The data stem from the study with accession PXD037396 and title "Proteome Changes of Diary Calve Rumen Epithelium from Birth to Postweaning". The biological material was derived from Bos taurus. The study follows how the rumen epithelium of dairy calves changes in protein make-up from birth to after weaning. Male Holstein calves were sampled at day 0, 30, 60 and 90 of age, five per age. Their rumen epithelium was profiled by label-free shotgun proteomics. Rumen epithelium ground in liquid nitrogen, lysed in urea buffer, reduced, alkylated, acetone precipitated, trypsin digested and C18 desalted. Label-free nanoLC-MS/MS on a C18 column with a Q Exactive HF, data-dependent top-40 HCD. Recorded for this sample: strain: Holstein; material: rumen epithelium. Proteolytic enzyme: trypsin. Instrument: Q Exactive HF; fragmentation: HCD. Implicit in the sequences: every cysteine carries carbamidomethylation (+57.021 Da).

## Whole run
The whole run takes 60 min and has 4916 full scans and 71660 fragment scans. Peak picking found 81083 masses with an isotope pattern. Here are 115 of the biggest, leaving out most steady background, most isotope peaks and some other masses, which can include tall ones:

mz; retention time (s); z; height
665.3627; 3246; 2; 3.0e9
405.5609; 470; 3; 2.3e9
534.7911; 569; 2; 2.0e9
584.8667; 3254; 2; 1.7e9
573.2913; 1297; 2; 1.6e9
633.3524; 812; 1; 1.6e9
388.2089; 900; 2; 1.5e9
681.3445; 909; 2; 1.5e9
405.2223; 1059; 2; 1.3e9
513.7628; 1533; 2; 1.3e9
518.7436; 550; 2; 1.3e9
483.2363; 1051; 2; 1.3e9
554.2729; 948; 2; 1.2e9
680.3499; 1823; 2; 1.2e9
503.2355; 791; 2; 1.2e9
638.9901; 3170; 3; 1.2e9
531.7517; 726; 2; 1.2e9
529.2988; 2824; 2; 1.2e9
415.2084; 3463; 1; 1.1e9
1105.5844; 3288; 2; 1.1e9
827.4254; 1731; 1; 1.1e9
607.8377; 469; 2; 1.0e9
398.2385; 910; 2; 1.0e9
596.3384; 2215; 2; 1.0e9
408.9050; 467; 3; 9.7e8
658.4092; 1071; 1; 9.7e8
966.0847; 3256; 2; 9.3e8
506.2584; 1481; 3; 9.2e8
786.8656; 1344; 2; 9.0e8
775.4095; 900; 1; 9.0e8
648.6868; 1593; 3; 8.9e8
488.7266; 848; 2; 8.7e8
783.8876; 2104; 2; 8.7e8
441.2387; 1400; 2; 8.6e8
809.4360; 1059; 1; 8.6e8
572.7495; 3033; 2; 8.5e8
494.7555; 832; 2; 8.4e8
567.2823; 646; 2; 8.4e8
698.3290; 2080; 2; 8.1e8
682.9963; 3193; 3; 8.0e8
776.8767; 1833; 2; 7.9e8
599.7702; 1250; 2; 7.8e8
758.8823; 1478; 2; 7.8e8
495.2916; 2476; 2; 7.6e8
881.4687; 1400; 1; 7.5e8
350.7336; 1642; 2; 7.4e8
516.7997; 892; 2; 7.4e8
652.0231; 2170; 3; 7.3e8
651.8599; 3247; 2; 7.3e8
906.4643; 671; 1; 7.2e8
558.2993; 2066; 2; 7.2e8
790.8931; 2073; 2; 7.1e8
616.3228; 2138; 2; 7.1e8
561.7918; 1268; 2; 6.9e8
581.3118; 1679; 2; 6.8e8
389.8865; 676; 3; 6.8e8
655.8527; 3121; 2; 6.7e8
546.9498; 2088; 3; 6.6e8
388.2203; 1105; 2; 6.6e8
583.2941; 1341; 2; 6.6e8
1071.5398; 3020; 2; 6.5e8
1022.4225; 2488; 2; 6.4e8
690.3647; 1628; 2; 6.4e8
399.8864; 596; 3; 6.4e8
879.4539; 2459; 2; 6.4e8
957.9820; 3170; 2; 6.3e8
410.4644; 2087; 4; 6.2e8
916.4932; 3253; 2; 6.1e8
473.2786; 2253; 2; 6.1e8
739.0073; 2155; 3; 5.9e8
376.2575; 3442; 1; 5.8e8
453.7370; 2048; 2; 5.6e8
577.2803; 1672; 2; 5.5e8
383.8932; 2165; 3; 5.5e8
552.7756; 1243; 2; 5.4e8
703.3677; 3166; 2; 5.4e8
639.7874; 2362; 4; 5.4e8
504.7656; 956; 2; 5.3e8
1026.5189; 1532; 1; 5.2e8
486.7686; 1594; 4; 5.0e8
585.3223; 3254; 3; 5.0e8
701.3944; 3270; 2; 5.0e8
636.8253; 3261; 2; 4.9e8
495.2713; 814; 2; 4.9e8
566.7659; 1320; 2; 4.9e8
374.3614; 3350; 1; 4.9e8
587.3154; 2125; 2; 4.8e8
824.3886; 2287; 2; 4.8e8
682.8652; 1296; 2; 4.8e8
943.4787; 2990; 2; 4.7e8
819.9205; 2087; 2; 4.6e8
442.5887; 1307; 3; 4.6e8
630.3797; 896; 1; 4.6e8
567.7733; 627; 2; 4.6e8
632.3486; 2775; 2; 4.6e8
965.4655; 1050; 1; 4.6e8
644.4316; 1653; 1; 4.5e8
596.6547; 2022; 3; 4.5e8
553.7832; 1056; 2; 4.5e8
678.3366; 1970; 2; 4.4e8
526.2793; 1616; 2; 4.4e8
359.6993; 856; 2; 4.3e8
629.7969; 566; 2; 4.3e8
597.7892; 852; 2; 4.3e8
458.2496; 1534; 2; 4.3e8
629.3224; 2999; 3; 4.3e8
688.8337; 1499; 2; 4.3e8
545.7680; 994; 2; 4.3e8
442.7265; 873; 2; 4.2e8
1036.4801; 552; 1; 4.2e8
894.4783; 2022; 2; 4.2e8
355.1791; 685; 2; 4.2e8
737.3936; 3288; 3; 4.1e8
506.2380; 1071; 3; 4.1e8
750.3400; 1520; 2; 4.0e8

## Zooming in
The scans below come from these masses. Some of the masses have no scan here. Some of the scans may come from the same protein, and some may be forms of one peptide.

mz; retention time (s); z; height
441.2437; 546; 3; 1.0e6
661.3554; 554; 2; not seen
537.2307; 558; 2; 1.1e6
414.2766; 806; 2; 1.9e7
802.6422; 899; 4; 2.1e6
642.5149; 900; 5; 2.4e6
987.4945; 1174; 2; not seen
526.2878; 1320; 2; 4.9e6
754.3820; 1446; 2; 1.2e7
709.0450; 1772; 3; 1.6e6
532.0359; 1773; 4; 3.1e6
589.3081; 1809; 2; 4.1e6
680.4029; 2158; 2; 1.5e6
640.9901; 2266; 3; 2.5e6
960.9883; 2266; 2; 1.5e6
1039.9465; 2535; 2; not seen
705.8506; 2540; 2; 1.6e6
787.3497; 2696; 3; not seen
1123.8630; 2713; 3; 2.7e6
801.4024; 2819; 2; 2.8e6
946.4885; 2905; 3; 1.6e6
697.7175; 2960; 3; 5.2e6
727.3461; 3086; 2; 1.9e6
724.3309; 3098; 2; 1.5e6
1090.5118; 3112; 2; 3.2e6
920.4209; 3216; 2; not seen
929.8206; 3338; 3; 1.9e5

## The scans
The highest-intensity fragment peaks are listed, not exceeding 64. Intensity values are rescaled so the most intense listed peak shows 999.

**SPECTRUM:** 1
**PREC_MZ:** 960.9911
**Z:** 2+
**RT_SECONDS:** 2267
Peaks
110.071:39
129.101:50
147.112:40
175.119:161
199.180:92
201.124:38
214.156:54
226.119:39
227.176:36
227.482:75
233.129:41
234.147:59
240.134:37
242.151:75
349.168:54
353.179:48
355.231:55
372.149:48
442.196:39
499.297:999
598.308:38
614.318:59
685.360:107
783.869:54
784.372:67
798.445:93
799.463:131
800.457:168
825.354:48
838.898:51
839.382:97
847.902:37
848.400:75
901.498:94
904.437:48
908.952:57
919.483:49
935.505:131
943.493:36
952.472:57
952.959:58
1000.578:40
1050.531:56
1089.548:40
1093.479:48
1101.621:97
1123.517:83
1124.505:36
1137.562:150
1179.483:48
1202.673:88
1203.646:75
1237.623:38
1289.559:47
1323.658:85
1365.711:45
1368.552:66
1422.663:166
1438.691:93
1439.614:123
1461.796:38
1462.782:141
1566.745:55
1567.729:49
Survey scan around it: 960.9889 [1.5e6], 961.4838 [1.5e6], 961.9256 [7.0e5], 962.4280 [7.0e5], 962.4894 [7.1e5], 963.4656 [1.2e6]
Ranked matches: {"ILQQDWSDHLADPAGVR": "90%"}
Source protein: Envoplakin (EVPL, E1B9N6)
Matched peaks: 175.12 -> y1+, 499.30 -> y5+, 614.32 -> y6+, 685.36 -> y7+, 798.45 -> y8+, 935.51 -> y9+, 1050.53 -> y10+, 1137.56 -> y11+, 1323.66 -> y12+, 1566.75 -> y14+, 783.87 -> y14++, 847.90 -> y15++, 904.44 -> y16++, 227.18 -> b2+, 355.23 -> b3+, 1123.52 -> b9+, 1422.66 -> b12+, 838.90 -> y15-H2O++, 839.38 -> y15-NH3++, 199.18 -> a2+, 952.47 -> precursor-NH3++, 214.16 -> LQ-CO internal, 226.12 -> PAG internal, 242.15 -> LQ internal, 372.15 -> QQD internal, 110.07 -> imm. H, 784.37 -> y14++ isotope, 848.40 -> y15++ isotope

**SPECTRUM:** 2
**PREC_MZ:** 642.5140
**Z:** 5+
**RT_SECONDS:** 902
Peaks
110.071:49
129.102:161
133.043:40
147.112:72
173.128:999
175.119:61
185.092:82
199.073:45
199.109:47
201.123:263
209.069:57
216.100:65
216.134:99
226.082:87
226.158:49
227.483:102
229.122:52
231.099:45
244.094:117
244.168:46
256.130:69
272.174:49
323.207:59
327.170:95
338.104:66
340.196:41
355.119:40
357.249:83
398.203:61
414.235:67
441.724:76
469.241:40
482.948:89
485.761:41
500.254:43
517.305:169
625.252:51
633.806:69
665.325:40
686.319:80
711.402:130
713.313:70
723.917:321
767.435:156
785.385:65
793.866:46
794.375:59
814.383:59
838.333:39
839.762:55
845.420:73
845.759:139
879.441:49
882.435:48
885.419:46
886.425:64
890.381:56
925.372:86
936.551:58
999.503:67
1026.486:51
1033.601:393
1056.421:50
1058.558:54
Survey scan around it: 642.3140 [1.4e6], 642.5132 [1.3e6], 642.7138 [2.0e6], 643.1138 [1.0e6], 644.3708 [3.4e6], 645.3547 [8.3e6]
Ranked matches: {"SLENETPNKEEDCQSPTSKPPKPEQPLK with an M+1 precursor": "50%", "SLEN[+0.9840]ETPNKEEDCQSPTSKPPKPEQPLK": "20%", "SLENETPN[+0.9840]KEEDCQSPTSKPPKPEQPLK": "15%"}
Source protein: Eukaryotic translation initiation factor 4B (EIF4B, F1MYS7)
Matched peaks for the leading candidate: 147.11 -> y1+, 357.25 -> y3+, 711.40 -> y6+, 936.55 -> y8+, 1033.60 -> y9+, 517.31 -> y9++, 723.92 -> y13++, 482.95 -> y13+++, 767.44 -> y14++, 845.42 -> y22+++, 201.12 -> b2+, 129.10 -> y1-H2O+, 173.13 -> a2+, 185.09 -> SP internal, 199.11 -> TP internal, 216.13 -> SK internal, 226.08 -> EN-H2O internal, 244.09 -> EN internal, 323.21 -> KPP internal, 340.20 -> PNK internal, 414.24 -> PTSK internal, 469.24 -> PNKE internal, 713.31 -> PNKEED internal, 133.04 -> imm. C(cam), 845.76 -> y22+++ isotope

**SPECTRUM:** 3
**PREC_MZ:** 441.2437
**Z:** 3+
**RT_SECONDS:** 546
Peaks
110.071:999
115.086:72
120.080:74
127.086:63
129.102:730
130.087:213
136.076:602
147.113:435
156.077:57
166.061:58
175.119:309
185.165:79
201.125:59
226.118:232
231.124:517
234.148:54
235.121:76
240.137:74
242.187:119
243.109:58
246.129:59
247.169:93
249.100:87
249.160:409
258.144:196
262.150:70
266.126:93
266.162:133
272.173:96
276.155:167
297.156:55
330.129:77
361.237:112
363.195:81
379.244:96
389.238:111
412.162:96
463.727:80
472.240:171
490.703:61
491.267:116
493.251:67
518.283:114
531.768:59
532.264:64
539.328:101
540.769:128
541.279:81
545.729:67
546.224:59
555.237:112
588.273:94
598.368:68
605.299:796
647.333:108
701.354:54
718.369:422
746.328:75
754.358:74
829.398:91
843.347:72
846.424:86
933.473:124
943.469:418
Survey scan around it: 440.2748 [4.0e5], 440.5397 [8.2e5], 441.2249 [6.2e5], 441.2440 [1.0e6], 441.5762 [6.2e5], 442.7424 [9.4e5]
Ranked matches: {"LKHPQAEEIEK": "99%"}
Source protein: Envoplakin (EVPL, E1B9N6)
Matched peaks: 147.11 -> y1+, 276.16 -> y2+, 389.24 -> y3+, 518.28 -> y4+, 647.33 -> y5+, 718.37 -> y6+, 846.42 -> y7+, 943.47 -> y8+, 472.24 -> y8++, 540.77 -> y9++, 242.19 -> b2+, 379.24 -> b3+, 933.47 -> b8+, 129.10 -> y1-H2O+, 130.09 -> y1-NH3+, 258.14 -> y2-H2O+, 829.40 -> y7-NH3+, 463.73 -> y8-NH3++, 531.77 -> y9-H2O++, 532.26 -> y9-NH3++, 361.24 -> b3-H2O+, 226.12 -> PQ internal, 235.12 -> HP internal, 266.16 -> KH internal, 297.16 -> PQA internal, 330.13 -> AEE internal, 555.24 -> PQAEE internal, 110.07 -> imm. H

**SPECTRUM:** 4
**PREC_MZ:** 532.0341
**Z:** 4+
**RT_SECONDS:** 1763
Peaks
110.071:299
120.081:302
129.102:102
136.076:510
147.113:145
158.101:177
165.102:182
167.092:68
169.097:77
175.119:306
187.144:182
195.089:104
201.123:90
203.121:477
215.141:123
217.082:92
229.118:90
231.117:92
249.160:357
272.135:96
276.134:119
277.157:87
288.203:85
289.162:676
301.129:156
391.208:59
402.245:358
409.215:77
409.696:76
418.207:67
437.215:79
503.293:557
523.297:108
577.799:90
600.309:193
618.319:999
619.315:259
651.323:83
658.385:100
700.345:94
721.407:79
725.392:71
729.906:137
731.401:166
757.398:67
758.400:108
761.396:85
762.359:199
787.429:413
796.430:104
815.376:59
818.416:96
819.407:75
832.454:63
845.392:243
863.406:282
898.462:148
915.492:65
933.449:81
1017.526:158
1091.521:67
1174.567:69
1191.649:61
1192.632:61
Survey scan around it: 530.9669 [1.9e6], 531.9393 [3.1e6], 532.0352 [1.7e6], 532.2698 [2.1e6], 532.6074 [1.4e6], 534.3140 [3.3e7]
Ranked matches: {"MVELGHPAVGPIQAHQEALK": "90%"}
Source protein: Envoplakin (EVPL, E1B9N6)
Matched peaks: 147.11 -> y1+, 725.39 -> y6+, 796.43 -> y7+, 1191.65 -> y11+, 729.91 -> y14++, 231.12 -> b2+, 418.21 -> b8++, 129.10 -> y1-H2O+, 203.12 -> a2+, 110.07 -> imm. H
Apparently also in the isolation window: YLYHGQTLDTLGGR (3+), giving 175.12 -> y1+, 289.16 -> y3+, 402.25 -> y4+, 503.29 -> y5+, 618.32 -> y6+, 731.40 -> y7+, 762.36 -> b6+, 832.45 -> y8+, 863.41 -> b7+, 1017.53 -> y10+, 1091.52 -> b9+

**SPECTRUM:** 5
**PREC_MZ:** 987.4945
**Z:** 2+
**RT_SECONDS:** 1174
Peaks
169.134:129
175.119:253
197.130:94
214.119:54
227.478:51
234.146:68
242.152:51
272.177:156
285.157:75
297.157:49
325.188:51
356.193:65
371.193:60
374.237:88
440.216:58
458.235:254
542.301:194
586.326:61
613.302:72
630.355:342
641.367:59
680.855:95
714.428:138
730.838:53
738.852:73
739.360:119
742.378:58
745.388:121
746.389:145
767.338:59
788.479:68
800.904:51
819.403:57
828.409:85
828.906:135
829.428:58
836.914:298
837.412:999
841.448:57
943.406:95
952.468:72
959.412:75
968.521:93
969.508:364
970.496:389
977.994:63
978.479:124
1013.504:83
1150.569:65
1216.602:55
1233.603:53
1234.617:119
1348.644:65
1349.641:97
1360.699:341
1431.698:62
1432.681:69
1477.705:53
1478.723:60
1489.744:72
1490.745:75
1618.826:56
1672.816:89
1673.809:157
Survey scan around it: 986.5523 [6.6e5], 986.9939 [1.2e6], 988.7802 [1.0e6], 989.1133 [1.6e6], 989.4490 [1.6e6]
Ranked matches: {"AAAAAQEPLHNEEVPAAAGR with an M+1 precursor": "99%"}
Source protein: DDRGK domain-containing protein 1 (DDRGK1, Q1LZB0)
Matched peaks: 175.12 -> y1+, 542.30 -> y6+, 641.37 -> y7+, 1013.50 -> y10+, 1150.57 -> y11+, 1360.70 -> y13+, 680.86 -> y13++, 1489.74 -> y14+, 745.39 -> y14++, 214.12 -> b3+, 285.16 -> b4+, 356.19 -> b5+, 613.30 -> b7+, 1431.70 -> b14+, 800.90 -> y15-NH3++, 977.99 -> precursor-H2O++, 978.48 -> precursor-NH3++, 1490.75 -> y14+ isotope

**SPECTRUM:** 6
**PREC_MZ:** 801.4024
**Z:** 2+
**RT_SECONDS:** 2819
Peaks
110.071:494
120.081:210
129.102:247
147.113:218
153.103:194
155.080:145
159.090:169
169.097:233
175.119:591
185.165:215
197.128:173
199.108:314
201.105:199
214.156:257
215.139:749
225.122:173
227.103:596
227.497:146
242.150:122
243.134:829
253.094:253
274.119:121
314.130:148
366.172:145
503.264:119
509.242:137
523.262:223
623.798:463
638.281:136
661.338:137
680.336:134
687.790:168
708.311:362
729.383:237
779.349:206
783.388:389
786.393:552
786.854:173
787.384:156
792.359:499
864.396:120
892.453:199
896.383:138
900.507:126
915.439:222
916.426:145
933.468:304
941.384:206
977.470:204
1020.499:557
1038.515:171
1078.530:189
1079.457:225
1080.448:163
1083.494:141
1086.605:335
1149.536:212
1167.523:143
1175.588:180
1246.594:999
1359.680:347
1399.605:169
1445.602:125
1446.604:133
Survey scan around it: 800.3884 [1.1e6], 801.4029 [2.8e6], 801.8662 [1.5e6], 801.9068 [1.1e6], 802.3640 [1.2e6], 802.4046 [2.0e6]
Ranked matches: {"ELLPESFGPEDLQK": "99%"}
Source protein: Cytidine deaminase (CDA, A0AAA9TAP6)
Matched peaks: 147.11 -> y1+, 729.38 -> y6+, 786.39 -> y7+, 933.47 -> y8+, 1020.50 -> y9+, 1149.54 -> y10+, 1246.59 -> y11+, 623.80 -> y11++, 1359.68 -> y12+, 680.34 -> y12++, 243.13 -> b2+, 129.10 -> y1-H2O+, 225.12 -> b2-H2O+, 215.14 -> a2+, 120.08 -> imm. F

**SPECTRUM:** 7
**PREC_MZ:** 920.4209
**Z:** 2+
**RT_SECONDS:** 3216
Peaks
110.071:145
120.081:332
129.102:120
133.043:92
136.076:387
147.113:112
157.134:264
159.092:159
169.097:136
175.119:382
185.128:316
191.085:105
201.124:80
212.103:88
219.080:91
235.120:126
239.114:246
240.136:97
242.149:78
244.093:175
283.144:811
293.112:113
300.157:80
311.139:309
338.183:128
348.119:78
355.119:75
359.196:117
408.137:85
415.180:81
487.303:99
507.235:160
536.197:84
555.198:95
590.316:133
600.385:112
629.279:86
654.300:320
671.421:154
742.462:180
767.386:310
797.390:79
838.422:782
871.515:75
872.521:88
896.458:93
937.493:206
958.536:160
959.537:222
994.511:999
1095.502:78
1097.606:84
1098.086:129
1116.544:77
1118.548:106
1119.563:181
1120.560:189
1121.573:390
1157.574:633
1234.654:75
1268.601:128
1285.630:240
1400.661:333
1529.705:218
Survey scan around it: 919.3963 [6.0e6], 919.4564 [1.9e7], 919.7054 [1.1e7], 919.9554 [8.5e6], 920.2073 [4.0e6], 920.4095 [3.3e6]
Ranked matches: {"FYEDQYGVALFNSMR": "99%"}
Source protein: Protein Niban 2 (NIBAN2, A0AAA9RW37)
Matched peaks: 175.12 -> y1+, 507.24 -> y4+, 654.30 -> y5+, 767.39 -> y6+, 838.42 -> y7+, 937.49 -> y8+, 994.51 -> y9+, 1157.57 -> y10+, 1285.63 -> y11+, 1400.66 -> y12+, 1529.71 -> y13+, 311.14 -> b2+, 1268.60 -> y11-NH3+, 283.14 -> a2+, 157.13 -> AL-CO internal, 185.13 -> AL internal, 191.09 -> SM-CO internal, 219.08 -> SM internal, 244.09 -> DQ internal, 293.11 -> YE internal, 408.14 -> YED internal, 536.20 -> YEDQ internal, 120.08 -> imm. F, 136.08 -> imm. Y

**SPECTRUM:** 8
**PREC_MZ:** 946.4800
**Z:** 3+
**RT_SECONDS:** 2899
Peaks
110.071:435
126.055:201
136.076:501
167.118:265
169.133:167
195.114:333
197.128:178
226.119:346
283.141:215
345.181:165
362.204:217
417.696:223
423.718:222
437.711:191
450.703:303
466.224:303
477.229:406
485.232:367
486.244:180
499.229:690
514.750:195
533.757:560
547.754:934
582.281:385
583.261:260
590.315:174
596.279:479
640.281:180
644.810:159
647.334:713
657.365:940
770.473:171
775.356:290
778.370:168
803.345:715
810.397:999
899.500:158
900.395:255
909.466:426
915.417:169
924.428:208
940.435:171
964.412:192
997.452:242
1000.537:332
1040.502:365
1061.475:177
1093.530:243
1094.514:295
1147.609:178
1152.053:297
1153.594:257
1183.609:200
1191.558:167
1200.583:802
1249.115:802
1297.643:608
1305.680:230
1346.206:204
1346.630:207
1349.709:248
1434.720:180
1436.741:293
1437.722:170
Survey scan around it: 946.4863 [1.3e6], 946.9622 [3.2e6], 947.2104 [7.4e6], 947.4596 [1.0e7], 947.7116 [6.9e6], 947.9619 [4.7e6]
Ranked matches: {"VPAGFYVGSYVHGAMHSPSLHNLVLGK": "60%"}
Source protein: Elongation factor Ts, mitochondrial (TSFM, P43896), if the peptide is right
Matched peaks: 1183.61 -> y22++, 197.13 -> b2+, 169.13 -> a2+, 110.07 -> imm. H, 136.08 -> imm. Y

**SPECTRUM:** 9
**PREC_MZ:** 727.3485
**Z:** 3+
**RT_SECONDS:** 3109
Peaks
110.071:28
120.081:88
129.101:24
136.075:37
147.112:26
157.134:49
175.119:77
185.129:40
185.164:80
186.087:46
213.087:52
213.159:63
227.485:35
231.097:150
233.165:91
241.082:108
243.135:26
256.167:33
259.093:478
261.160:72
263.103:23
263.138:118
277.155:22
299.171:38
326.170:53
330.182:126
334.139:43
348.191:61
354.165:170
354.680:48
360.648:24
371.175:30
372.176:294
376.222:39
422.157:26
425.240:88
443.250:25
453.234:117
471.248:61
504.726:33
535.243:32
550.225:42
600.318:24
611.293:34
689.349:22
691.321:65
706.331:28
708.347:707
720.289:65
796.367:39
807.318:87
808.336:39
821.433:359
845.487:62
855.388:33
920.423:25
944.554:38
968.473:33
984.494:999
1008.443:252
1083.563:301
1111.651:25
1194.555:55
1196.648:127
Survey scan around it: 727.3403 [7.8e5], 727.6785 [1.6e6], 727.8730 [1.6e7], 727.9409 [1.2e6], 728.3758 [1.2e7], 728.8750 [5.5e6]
Ranked matches: {"AIAIASDLQDDFISPCGACR": "90%"}
Source protein: Cytidine deaminase (CDA, A0AAA9TAP6)
Matched peaks: 175.12 -> y1+, 720.29 -> y6+, 360.65 -> y6++, 807.32 -> y7+, 920.42 -> y8+, 185.13 -> b2+, 256.17 -> b3+, 157.13 -> a2+, 120.08 -> imm. F
Apparently also in the isolation window: EELVYLPCIYR (2+), giving 259.09 -> b2+, 372.18 -> b3+, 471.25 -> b4+, 611.29 -> y4+, 708.35 -> y5+, 821.43 -> y6+, 984.49 -> y7+, 1083.56 -> y8+, 1196.65 -> y9+

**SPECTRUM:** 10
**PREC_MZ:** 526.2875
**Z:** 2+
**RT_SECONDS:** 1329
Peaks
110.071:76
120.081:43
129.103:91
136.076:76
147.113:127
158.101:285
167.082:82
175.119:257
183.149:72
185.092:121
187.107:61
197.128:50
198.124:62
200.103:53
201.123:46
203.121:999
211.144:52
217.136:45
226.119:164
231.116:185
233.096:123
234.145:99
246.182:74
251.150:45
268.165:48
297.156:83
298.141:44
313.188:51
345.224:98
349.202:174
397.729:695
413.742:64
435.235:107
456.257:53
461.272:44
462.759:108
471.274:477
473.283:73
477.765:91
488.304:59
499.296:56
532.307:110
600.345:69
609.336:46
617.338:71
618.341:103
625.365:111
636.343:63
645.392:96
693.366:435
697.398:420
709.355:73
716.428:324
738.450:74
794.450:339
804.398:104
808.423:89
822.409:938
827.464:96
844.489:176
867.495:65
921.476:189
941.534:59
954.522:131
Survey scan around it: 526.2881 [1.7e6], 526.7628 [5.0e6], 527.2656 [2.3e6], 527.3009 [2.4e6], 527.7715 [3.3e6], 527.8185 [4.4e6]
Ranked matches: {"KEPLPENPK": "60%", "KEPPLENPK": "5%"}
These differ by one swap of neighbours.
Source protein: Fibronectin type III domain-containing protein 1 (FNDC1, E1BI51), if the peptide is right
Matched peaks for the leading candidate: 147.11 -> y1+, 697.40 -> y6+, 349.20 -> y6++, 794.45 -> y7+, 397.73 -> y7++, 808.42 -> b7+, 129.10 -> y1-H2O+

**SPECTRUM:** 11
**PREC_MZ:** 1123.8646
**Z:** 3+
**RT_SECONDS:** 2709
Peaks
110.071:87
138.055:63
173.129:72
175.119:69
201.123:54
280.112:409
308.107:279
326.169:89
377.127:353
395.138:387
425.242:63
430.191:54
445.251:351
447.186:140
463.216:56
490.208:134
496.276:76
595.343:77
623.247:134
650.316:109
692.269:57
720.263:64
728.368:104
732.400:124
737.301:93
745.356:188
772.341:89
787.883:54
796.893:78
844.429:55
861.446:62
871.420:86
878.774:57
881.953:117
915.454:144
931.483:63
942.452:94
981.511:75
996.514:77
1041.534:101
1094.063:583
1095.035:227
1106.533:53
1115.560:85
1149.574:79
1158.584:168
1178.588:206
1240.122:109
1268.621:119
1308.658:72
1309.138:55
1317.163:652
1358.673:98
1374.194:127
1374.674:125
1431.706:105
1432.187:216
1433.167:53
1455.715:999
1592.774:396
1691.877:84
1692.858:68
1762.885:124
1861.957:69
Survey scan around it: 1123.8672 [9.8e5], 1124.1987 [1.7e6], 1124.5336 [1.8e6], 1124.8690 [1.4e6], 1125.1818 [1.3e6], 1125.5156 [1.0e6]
Ranked matches: {"CFSIDNPGYEPEVVAVHPGGETVAVGGADGNVR": "99%"}
Source protein: WD repeat-containing protein 1 (WDR1, Q2KJH4)
Matched peaks: 175.12 -> y1+, 445.25 -> y4+, 745.36 -> y8+, 844.43 -> y9+, 915.45 -> y10+, 1115.56 -> y12+, 1358.67 -> y15+, 1455.72 -> y16+, 728.37 -> y16++, 1592.77 -> y17+, 796.89 -> y17++, 1691.88 -> y18+, 1762.89 -> y19+, 881.95 -> y19++, 1861.96 -> y20+, 931.48 -> y20++, 1094.06 -> y23++, 1158.58 -> y24++, 1240.12 -> y25++, 1268.62 -> y26++, 1317.16 -> y27++, 1374.19 -> y28++, 1431.71 -> y29++, 308.11 -> b2+, 395.14 -> b3+, 623.25 -> b5+, 737.30 -> b6+, 996.51 -> y11-H2O+, 787.88 -> y17-H2O++, 1149.57 -> y24-H2O++, 1308.66 -> y27-NH3++, 377.13 -> b3-H2O+, 490.21 -> b4-H2O+, 720.26 -> b6-NH3+, 280.11 -> a2+, 173.13 -> SI-CO internal, 201.12 -> SI internal, 326.17 -> PEV internal, 425.24 -> PEVV internal, 430.19 -> SIDN internal, 447.19 -> PGYE internal, 463.22 -> FSID internal, 496.28 -> PEVVA internal, 595.34 -> PEVVAV internal, 110.07 -> imm. H

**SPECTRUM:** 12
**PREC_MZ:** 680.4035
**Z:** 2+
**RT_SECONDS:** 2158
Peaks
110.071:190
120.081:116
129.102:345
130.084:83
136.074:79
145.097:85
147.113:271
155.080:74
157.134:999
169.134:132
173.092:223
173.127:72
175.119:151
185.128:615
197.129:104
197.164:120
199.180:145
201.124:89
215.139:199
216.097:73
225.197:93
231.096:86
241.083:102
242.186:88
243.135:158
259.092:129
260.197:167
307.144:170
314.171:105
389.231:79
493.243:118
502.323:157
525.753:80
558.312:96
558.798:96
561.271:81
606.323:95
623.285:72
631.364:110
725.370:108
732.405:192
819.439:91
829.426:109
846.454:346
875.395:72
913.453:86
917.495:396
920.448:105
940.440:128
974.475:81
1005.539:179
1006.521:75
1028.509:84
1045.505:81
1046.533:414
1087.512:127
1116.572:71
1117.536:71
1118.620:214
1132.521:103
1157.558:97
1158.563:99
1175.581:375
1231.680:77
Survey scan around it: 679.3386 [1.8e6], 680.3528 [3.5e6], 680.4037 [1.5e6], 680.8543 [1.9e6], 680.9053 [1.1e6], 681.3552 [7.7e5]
Ranked matches: {"KLISVNVLSVCK": "90%"}
Source protein: Very-long-chain 3-oxoacyl-CoA reductase (HSD17B12, F6RBM0)
Matched peaks: 147.11 -> y1+, 307.14 -> y2+, 493.24 -> y4+, 606.32 -> y5+, 819.44 -> y7+, 1005.54 -> y9+, 1118.62 -> y10+, 242.19 -> b2+, 129.10 -> y1-H2O+, 130.08 -> y1-NH3+
Apparently also in the isolation window: ALEEANTELELK (2+), giving 185.13 -> b2+, 260.20 -> y2+, 314.17 -> b3+, 502.32 -> y4+, 631.36 -> y5+, 846.45 -> y7+, 917.50 -> y8+, 1046.53 -> y9+, 1175.58 -> y10+

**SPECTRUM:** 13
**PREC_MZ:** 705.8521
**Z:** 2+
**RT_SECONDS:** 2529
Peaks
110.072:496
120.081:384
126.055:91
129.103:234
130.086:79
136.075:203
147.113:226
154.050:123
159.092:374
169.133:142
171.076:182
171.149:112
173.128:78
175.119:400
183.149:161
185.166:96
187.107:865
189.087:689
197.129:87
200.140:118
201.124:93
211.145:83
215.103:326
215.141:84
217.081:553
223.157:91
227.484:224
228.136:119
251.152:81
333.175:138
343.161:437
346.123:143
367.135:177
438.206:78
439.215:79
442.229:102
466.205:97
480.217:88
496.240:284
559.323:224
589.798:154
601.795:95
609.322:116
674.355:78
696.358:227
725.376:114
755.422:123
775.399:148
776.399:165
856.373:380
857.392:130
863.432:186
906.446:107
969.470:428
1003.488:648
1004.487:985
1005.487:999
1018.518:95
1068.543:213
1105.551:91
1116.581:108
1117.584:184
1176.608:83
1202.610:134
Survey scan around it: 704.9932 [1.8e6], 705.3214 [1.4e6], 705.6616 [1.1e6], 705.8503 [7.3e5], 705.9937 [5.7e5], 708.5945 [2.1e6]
Ranked matches: {"DVQVLCSLYGEK": "99%"}
Source protein: Envoplakin (EVPL, E1B9N6)
Matched peaks: 147.11 -> y1+, 333.18 -> y3+, 496.24 -> y4+, 609.32 -> y5+, 696.36 -> y6+, 856.37 -> y7+, 969.47 -> y8+, 1068.54 -> y9+, 215.10 -> b2+, 343.16 -> b3+, 442.23 -> b4+, 129.10 -> y1-H2O+, 130.09 -> y1-NH3+, 589.80 -> y10-H2O++, 187.11 -> a2+, 136.08 -> imm. Y
Apparently also in the isolation window: SEEWVDNHLPMTDAELAR (3+), giving 175.12 -> y1+, 217.08 -> b2+, 346.12 -> b3+, 559.32 -> y5+, 775.40 -> y7+, 1003.49 -> y9+

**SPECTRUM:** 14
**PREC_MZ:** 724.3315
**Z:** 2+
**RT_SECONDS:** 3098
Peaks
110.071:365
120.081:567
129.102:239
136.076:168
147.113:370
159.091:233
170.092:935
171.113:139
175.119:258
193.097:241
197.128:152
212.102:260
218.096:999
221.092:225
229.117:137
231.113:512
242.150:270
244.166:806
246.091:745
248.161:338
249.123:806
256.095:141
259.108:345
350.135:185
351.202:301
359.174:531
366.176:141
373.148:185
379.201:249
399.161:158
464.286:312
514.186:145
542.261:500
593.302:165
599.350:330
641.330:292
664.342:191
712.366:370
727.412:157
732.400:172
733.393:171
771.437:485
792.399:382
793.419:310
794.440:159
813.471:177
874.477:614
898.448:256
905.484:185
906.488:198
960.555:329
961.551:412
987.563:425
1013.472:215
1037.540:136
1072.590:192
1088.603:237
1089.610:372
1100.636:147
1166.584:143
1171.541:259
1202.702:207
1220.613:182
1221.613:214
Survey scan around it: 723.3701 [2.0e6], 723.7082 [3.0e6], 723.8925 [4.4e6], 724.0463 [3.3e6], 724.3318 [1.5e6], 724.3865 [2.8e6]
Ranked matches: {"EFGTDWAVYMTK": "99%"}
Source protein: Cytidine deaminase (CDA, A0AAA9TAP6)
Matched peaks: 147.11 -> y1+, 248.16 -> y2+, 379.20 -> y3+, 542.26 -> y4+, 641.33 -> y5+, 712.37 -> y6+, 898.45 -> y7+, 1013.47 -> y8+, 1171.54 -> y10+, 129.10 -> y1-H2O+, 259.11 -> b2-H2O+, 249.12 -> a2+, 373.15 -> DWA internal, 120.08 -> imm. F, 136.08 -> imm. Y, 159.09 -> imm. W
Apparently also in the isolation window: LHDINAQLVEDQGFLDTLK (3+), giving 366.18 -> b3+, 593.30 -> b5+, 664.34 -> b6+, 792.40 -> b7+, 905.48 -> b8+

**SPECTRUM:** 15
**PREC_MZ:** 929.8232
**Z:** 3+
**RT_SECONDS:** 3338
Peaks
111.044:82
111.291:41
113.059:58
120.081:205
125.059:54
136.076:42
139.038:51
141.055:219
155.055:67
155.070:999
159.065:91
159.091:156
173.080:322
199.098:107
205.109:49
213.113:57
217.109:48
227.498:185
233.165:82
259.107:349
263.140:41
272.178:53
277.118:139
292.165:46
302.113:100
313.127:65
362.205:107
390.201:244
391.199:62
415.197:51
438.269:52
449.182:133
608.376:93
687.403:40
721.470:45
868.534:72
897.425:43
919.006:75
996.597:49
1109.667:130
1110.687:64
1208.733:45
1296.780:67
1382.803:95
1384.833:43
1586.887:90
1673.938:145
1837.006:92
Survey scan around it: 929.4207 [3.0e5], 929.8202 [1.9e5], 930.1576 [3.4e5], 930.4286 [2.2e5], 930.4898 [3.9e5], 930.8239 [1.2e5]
Ranked matches: {"[+42.0106]-SFIFDWIYSGFSSVLQFLGLYKK": "99%"}
Source protein: Small COPII coat GTPase SAR1B (SAR1B, Q3T0T7)
Matched peaks: 438.27 -> y3+, 608.38 -> y5+, 721.47 -> y6+, 868.53 -> y7+, 996.60 -> y8+, 1109.67 -> y9+, 1208.73 -> y10+, 1382.80 -> y12+, 1586.89 -> y14+, 1673.94 -> y15+, 1837.01 -> y16+, 919.01 -> y16++, 277.12 -> b2+, 390.20 -> b3+, 259.11 -> b2-H2O+, 362.21 -> a3+, 292.17 -> YK internal, 302.11 -> DW internal, 415.20 -> DWI internal, 449.18 -> FDW internal, 120.08 -> imm. F, 136.08 -> imm. Y, 159.09 -> imm. W

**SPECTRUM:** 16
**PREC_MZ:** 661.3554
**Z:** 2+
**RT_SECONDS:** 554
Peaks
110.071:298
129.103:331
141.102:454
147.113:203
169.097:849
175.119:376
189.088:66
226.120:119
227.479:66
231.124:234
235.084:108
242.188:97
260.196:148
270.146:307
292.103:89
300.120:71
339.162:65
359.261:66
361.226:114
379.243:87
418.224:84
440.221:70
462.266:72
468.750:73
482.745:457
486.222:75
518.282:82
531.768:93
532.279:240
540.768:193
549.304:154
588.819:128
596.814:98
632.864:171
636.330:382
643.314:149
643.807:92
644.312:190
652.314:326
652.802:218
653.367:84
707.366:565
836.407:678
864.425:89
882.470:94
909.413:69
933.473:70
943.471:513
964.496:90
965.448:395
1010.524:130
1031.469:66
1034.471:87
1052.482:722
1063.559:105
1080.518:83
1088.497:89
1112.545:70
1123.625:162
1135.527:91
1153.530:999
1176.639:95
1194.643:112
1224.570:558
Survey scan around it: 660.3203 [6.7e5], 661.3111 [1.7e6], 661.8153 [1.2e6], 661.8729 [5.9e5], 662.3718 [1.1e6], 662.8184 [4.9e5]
Same neutral mass as scan 3, in a different charge state and at about the same time. Shared peaks include scan 3's b2+, b3+, b8+, y1+, y4+, y8+ and y9++.
Ranked matches: {"LKHPQAEEIEK": "85%"}
Source protein: Envoplakin (EVPL, E1B9N6)
Matched peaks: 147.11 -> y1+, 518.28 -> y4+, 943.47 -> y8+, 1080.52 -> y9+, 540.77 -> y9++, 242.19 -> b2+, 379.24 -> b3+, 933.47 -> b8+, 129.10 -> y1-H2O+, 531.77 -> y9-H2O++, 110.07 -> imm. H

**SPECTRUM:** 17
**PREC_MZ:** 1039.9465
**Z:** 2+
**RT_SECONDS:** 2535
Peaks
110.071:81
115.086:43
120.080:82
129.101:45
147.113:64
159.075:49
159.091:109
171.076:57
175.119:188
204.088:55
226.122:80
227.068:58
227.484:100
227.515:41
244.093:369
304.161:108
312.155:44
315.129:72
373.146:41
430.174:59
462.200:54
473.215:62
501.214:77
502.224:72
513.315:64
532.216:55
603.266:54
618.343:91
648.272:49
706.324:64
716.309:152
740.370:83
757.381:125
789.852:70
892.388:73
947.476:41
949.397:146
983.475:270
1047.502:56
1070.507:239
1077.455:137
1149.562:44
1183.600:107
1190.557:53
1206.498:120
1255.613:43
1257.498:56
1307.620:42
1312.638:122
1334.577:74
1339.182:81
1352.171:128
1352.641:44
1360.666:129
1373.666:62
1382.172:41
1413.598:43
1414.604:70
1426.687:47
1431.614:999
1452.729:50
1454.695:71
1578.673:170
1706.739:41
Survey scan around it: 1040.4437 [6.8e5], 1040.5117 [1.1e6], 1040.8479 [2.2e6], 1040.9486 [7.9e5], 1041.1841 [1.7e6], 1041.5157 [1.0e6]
Ranked matches: {"AWDGAFPQEQGGEETWDR": "99%"}
Source protein: A-kinase anchoring protein 1 (AKAP1, E1BMU6)
Matched peaks: 175.12 -> y1+, 706.32 -> y5+, 892.39 -> y7+, 949.40 -> y8+, 1077.46 -> y9+, 1206.50 -> y10+, 1334.58 -> y11+, 1431.61 -> y12+, 716.31 -> y12++, 1578.67 -> y13+, 789.85 -> y13++, 1706.74 -> y15+, 373.15 -> b3+, 430.17 -> b4+, 501.21 -> b5+, 648.27 -> b6+, 1413.60 -> y12-H2O+, 1414.60 -> y12-NH3+, 473.22 -> a5+, 244.09 -> DGA internal, 315.13 -> EQG internal, 120.08 -> imm. F, 159.09 -> imm. W

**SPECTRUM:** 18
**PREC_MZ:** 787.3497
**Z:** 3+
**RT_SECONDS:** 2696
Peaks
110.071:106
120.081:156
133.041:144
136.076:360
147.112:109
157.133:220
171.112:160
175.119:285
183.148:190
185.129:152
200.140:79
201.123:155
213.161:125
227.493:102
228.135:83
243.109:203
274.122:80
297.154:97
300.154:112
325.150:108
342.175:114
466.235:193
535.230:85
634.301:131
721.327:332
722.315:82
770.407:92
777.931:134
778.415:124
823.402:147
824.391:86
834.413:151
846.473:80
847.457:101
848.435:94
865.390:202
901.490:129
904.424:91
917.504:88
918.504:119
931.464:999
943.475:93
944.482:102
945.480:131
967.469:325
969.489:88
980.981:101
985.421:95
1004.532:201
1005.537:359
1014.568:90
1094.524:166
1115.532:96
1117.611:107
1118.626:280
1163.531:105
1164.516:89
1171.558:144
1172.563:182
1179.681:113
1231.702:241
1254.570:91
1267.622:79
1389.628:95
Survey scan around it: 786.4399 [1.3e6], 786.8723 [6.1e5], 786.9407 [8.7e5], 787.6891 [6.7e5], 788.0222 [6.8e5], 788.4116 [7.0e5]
Ranked matches: {"IFSGCNIENACYPLSVCAER": "90%"}
Source protein: Cytidine deaminase (CDA, A0AAA9TAP6)
Matched peaks: 175.12 -> y1+, 535.23 -> y4+, 634.30 -> y5+, 721.33 -> y6+, 834.41 -> y7+, 931.46 -> y8+, 466.24 -> y8++, 1094.52 -> y9+, 1254.57 -> y10+, 120.08 -> imm. F, 133.04 -> imm. C(cam), 136.08 -> imm. Y
Apparently also in the isolation window: QNVLLSATLTEGVAR (2+), giving 243.11 -> b2+, 342.18 -> b3+, 846.47 -> y8+, 917.50 -> y9+, 1004.53 -> y10+

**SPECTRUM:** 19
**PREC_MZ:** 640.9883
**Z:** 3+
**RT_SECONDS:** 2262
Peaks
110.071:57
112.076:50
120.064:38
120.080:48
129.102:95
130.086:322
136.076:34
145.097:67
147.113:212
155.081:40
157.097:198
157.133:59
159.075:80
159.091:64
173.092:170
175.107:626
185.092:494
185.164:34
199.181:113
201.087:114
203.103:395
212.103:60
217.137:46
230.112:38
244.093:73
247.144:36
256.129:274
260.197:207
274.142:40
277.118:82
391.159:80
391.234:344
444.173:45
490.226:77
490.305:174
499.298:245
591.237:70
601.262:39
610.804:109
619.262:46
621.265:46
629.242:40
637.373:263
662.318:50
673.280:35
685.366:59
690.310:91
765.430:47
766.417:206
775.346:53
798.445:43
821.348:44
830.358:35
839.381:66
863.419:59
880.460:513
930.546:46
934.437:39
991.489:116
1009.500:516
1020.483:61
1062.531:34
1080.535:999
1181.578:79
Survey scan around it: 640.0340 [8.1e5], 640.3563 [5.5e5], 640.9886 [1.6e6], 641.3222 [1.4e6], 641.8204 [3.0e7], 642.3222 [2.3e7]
The same neutral mass as scan 1, in a different charge state and at about the same time. Shared peaks include scan 1's y5+, y7+ and y8+.
Ranked matches: {"ILQQDWSDHLADPAGVR": "90%"}
Source protein: Envoplakin (EVPL, E1B9N6)
Matched peaks: 499.30 -> y5+, 685.37 -> y7+, 798.45 -> y8+, 662.32 -> y12++, 775.35 -> y14-NH3++, 839.38 -> y15-NH3++, 199.18 -> a2+, 110.07 -> imm. H, 159.09 -> imm. W
Apparently also in the isolation window: TTAENEFVMLK (2+), giving 147.11 -> y1+, 203.10 -> b2+, 260.20 -> y2+, 391.23 -> y3+, 490.31 -> y4+, 637.37 -> y5+, 766.42 -> y6+, 880.46 -> y7+, 1009.50 -> y8+, 1080.54 -> y9+

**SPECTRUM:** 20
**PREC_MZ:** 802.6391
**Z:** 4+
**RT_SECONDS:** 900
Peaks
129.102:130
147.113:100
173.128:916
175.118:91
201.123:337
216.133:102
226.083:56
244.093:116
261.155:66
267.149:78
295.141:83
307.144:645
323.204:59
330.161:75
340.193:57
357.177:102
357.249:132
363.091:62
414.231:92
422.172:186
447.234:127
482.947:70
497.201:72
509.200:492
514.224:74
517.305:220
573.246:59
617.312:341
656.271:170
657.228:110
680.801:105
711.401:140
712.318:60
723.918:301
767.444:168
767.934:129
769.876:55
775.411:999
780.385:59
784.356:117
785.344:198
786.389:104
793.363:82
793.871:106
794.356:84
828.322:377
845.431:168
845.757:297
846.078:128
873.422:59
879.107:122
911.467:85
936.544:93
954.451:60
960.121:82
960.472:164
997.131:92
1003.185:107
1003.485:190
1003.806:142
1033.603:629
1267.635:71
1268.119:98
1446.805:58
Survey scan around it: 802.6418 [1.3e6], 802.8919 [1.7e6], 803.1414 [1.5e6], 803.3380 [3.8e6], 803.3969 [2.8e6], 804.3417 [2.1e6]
Ranked matches: {"SLENETPNKEEDCQSPTSKPPKPEQPLK": "90%"}
Source protein: Eukaryotic translation initiation factor 4B (EIF4B, F1MYS7)
Matched peaks: 147.11 -> y1+, 357.25 -> y3+, 711.40 -> y6+, 936.54 -> y8+, 1033.60 -> y9+, 517.31 -> y9++, 1446.81 -> y13+, 723.92 -> y13++, 482.95 -> y13+++, 767.44 -> y14++, 911.47 -> y16++, 1267.64 -> y22++, 845.43 -> y22+++, 879.11 -> y23+++, 960.12 -> y25+++, 201.12 -> b2+, 330.16 -> b3+, 573.25 -> b5+, 129.10 -> y1-H2O+, 960.47 -> y17-NH3++, 173.13 -> a2+, 357.18 -> LEN internal, 414.23 -> PTSK internal

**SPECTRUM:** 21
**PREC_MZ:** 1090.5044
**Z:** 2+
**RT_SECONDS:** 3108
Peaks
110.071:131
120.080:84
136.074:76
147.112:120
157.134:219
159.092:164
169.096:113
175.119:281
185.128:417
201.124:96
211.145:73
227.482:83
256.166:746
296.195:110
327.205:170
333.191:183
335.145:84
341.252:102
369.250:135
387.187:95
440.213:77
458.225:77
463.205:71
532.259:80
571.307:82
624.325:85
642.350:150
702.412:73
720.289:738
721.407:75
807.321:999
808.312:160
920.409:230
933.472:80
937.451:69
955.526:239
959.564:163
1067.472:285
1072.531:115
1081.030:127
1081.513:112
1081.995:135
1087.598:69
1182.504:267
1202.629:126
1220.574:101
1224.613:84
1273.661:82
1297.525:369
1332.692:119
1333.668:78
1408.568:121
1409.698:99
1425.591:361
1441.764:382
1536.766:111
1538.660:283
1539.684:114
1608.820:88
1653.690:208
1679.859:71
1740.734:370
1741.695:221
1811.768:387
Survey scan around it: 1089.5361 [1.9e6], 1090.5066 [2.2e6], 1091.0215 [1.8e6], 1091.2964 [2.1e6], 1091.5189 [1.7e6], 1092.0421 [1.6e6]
The same neutral mass as scan 9, in a different charge state and at about the same time. Shared peaks include scan 9's b2+, b3+, y1+, y6+, y7+ and y8+.
Ranked matches: {"AIAIASDLQDDFISPCGACR": "99%"}
Source protein: Cytidine deaminase (CDA, A0AAA9TAP6)
Matched peaks: 175.12 -> y1+, 335.15 -> y2+, 463.21 -> y4+, 720.29 -> y6+, 807.32 -> y7+, 920.41 -> y8+, 1067.47 -> y9+, 1182.50 -> y10+, 1297.53 -> y11+, 1425.59 -> y12+, 1538.66 -> y13+, 1653.69 -> y14+, 1740.73 -> y15+, 1811.77 -> y16+, 185.13 -> b2+, 256.17 -> b3+, 369.25 -> b4+, 642.35 -> b7+, 1408.57 -> y12-NH3+, 624.33 -> b7-H2O+, 157.13 -> a2+, 341.25 -> a4+, 1081.51 -> precursor-H2O++, 1082.00 -> precursor-NH3++, 201.12 -> IS internal, 387.19 -> IASD internal, 120.08 -> imm. F

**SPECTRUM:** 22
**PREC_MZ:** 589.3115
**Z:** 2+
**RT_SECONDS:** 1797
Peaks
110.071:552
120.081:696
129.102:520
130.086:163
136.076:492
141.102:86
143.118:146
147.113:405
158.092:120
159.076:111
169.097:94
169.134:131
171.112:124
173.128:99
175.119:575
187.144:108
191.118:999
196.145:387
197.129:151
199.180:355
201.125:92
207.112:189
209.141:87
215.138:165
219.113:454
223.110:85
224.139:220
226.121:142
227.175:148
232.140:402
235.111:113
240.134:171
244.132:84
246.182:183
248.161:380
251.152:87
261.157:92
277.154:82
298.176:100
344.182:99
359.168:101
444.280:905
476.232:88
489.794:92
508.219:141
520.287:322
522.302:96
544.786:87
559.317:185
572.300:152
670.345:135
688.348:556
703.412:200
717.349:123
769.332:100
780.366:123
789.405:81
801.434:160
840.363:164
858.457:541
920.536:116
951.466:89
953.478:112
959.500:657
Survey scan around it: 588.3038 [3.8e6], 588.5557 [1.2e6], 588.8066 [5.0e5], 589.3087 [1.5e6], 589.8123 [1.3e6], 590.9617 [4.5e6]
Ranked matches: {"AFTGIEDPVTK": "99%"}
Source protein: Envoplakin (EVPL, E1B9N6)
Matched peaks: 147.11 -> y1+, 248.16 -> y2+, 444.28 -> y4+, 559.32 -> y5+, 688.35 -> y6+, 801.43 -> y7+, 858.46 -> y8+, 959.50 -> y9+, 219.11 -> b2+, 129.10 -> y1-H2O+, 130.09 -> y1-NH3+, 670.35 -> y6-H2O+, 544.79 -> y10-H2O++, 359.17 -> b4-H2O+, 191.12 -> a2+, 143.12 -> GI-CO internal, 159.08 -> TG internal, 169.13 -> PV-CO internal, 171.11 -> GI internal, 173.13 -> VT-CO internal, 197.13 -> PV internal, 201.13 -> VT internal, 298.18 -> PVT internal, 120.08 -> imm. F

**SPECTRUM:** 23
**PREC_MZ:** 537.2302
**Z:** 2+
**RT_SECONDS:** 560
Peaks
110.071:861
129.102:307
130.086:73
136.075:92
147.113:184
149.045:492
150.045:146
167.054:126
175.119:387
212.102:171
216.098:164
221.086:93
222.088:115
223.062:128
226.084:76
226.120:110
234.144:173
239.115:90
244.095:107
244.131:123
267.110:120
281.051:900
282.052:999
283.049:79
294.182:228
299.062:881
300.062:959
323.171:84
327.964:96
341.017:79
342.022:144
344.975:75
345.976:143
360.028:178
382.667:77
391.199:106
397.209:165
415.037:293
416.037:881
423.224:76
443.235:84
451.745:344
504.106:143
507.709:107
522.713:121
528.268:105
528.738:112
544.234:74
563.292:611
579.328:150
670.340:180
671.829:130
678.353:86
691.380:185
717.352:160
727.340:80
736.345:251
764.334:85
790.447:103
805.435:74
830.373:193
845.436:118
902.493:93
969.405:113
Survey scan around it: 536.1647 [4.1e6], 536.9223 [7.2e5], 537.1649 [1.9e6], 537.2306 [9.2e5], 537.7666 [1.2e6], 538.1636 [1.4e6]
Ranked matches: {"NECSSVYSK": "90%"}
Source protein: Dystonin (DST, A0AAA9SX66)
Matched peaks: 147.11 -> y1+, 234.14 -> y2+, 397.21 -> y3+, 670.34 -> y6+, 830.37 -> y7+, 244.10 -> b2+, 129.10 -> y1-H2O+, 130.09 -> y1-NH3+, 226.08 -> b2-H2O+, 216.10 -> a2+, 136.08 -> imm. Y

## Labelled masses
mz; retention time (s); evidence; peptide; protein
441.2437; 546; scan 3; LKHPQAEEIEK; EVPL
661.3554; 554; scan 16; LKHPQAEEIEK; EVPL
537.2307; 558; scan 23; NECSSVYSK; DST
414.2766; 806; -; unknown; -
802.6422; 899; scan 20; SLENETPNKEEDCQSPTSKPPKPEQPLK; EIF4B
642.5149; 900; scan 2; SLENETPNKEEDCQSPTSKPPKPEQPLK with an M+1 precursor (modification uncertain); EIF4B
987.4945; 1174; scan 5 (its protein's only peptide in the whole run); AAAAAQEPLHNEEVPAAAGR with an M+1 precursor; DDRGK1 (rests on one peptide)
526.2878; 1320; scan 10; KEPLPENPK (uncertain); FNDC1, if the peptide is right
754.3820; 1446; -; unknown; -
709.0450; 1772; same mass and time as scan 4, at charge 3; MVELGHPAVGPIQAHQEALK; EVPL
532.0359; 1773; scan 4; MVELGHPAVGPIQAHQEALK; EVPL
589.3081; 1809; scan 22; AFTGIEDPVTK; EVPL
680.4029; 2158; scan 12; KLISVNVLSVCK; HSD17B12
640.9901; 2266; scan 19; ILQQDWSDHLADPAGVR; EVPL
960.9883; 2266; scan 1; ILQQDWSDHLADPAGVR; EVPL
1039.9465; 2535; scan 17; AWDGAFPQEQGGEETWDR; AKAP1
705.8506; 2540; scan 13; DVQVLCSLYGEK; EVPL
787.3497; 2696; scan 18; IFSGCNIENACYPLSVCAER; CDA
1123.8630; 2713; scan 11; CFSIDNPGYEPEVVAVHPGGETVAVGGADGNVR; WDR1
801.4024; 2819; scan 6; ELLPESFGPEDLQK; CDA
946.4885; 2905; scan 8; VPAGFYVGSYVHGAMHSPSLHNLVLGK (uncertain); TSFM, if the peptide is right
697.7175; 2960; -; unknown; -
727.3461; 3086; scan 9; AIAIASDLQDDFISPCGACR; CDA
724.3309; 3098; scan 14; EFGTDWAVYMTK; CDA
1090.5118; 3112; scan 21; AIAIASDLQDDFISPCGACR; CDA
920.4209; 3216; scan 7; FYEDQYGVALFNSMR; NIBAN2
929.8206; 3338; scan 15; [+42.0106]-SFIFDWIYSGFSSVLQFLGLYKK; SAR1B

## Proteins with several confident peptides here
- Scans 1, 3, 4, 13, 16, 19 and 22: 5 peptides of Envoplakin (EVPL, E1B9N6). These scans cover residues 107-117, 249-265, 293-312, 613-624 and 1886-1896 of its 2017 residues.
- Scans 6, 9, 14, 18 and 21: 4 peptides of Cytidine deaminase (CDA, A0AAA9TAP6). These scans cover residues 49-68, 84-103, 108-119 and 131-144 of its 146 residues.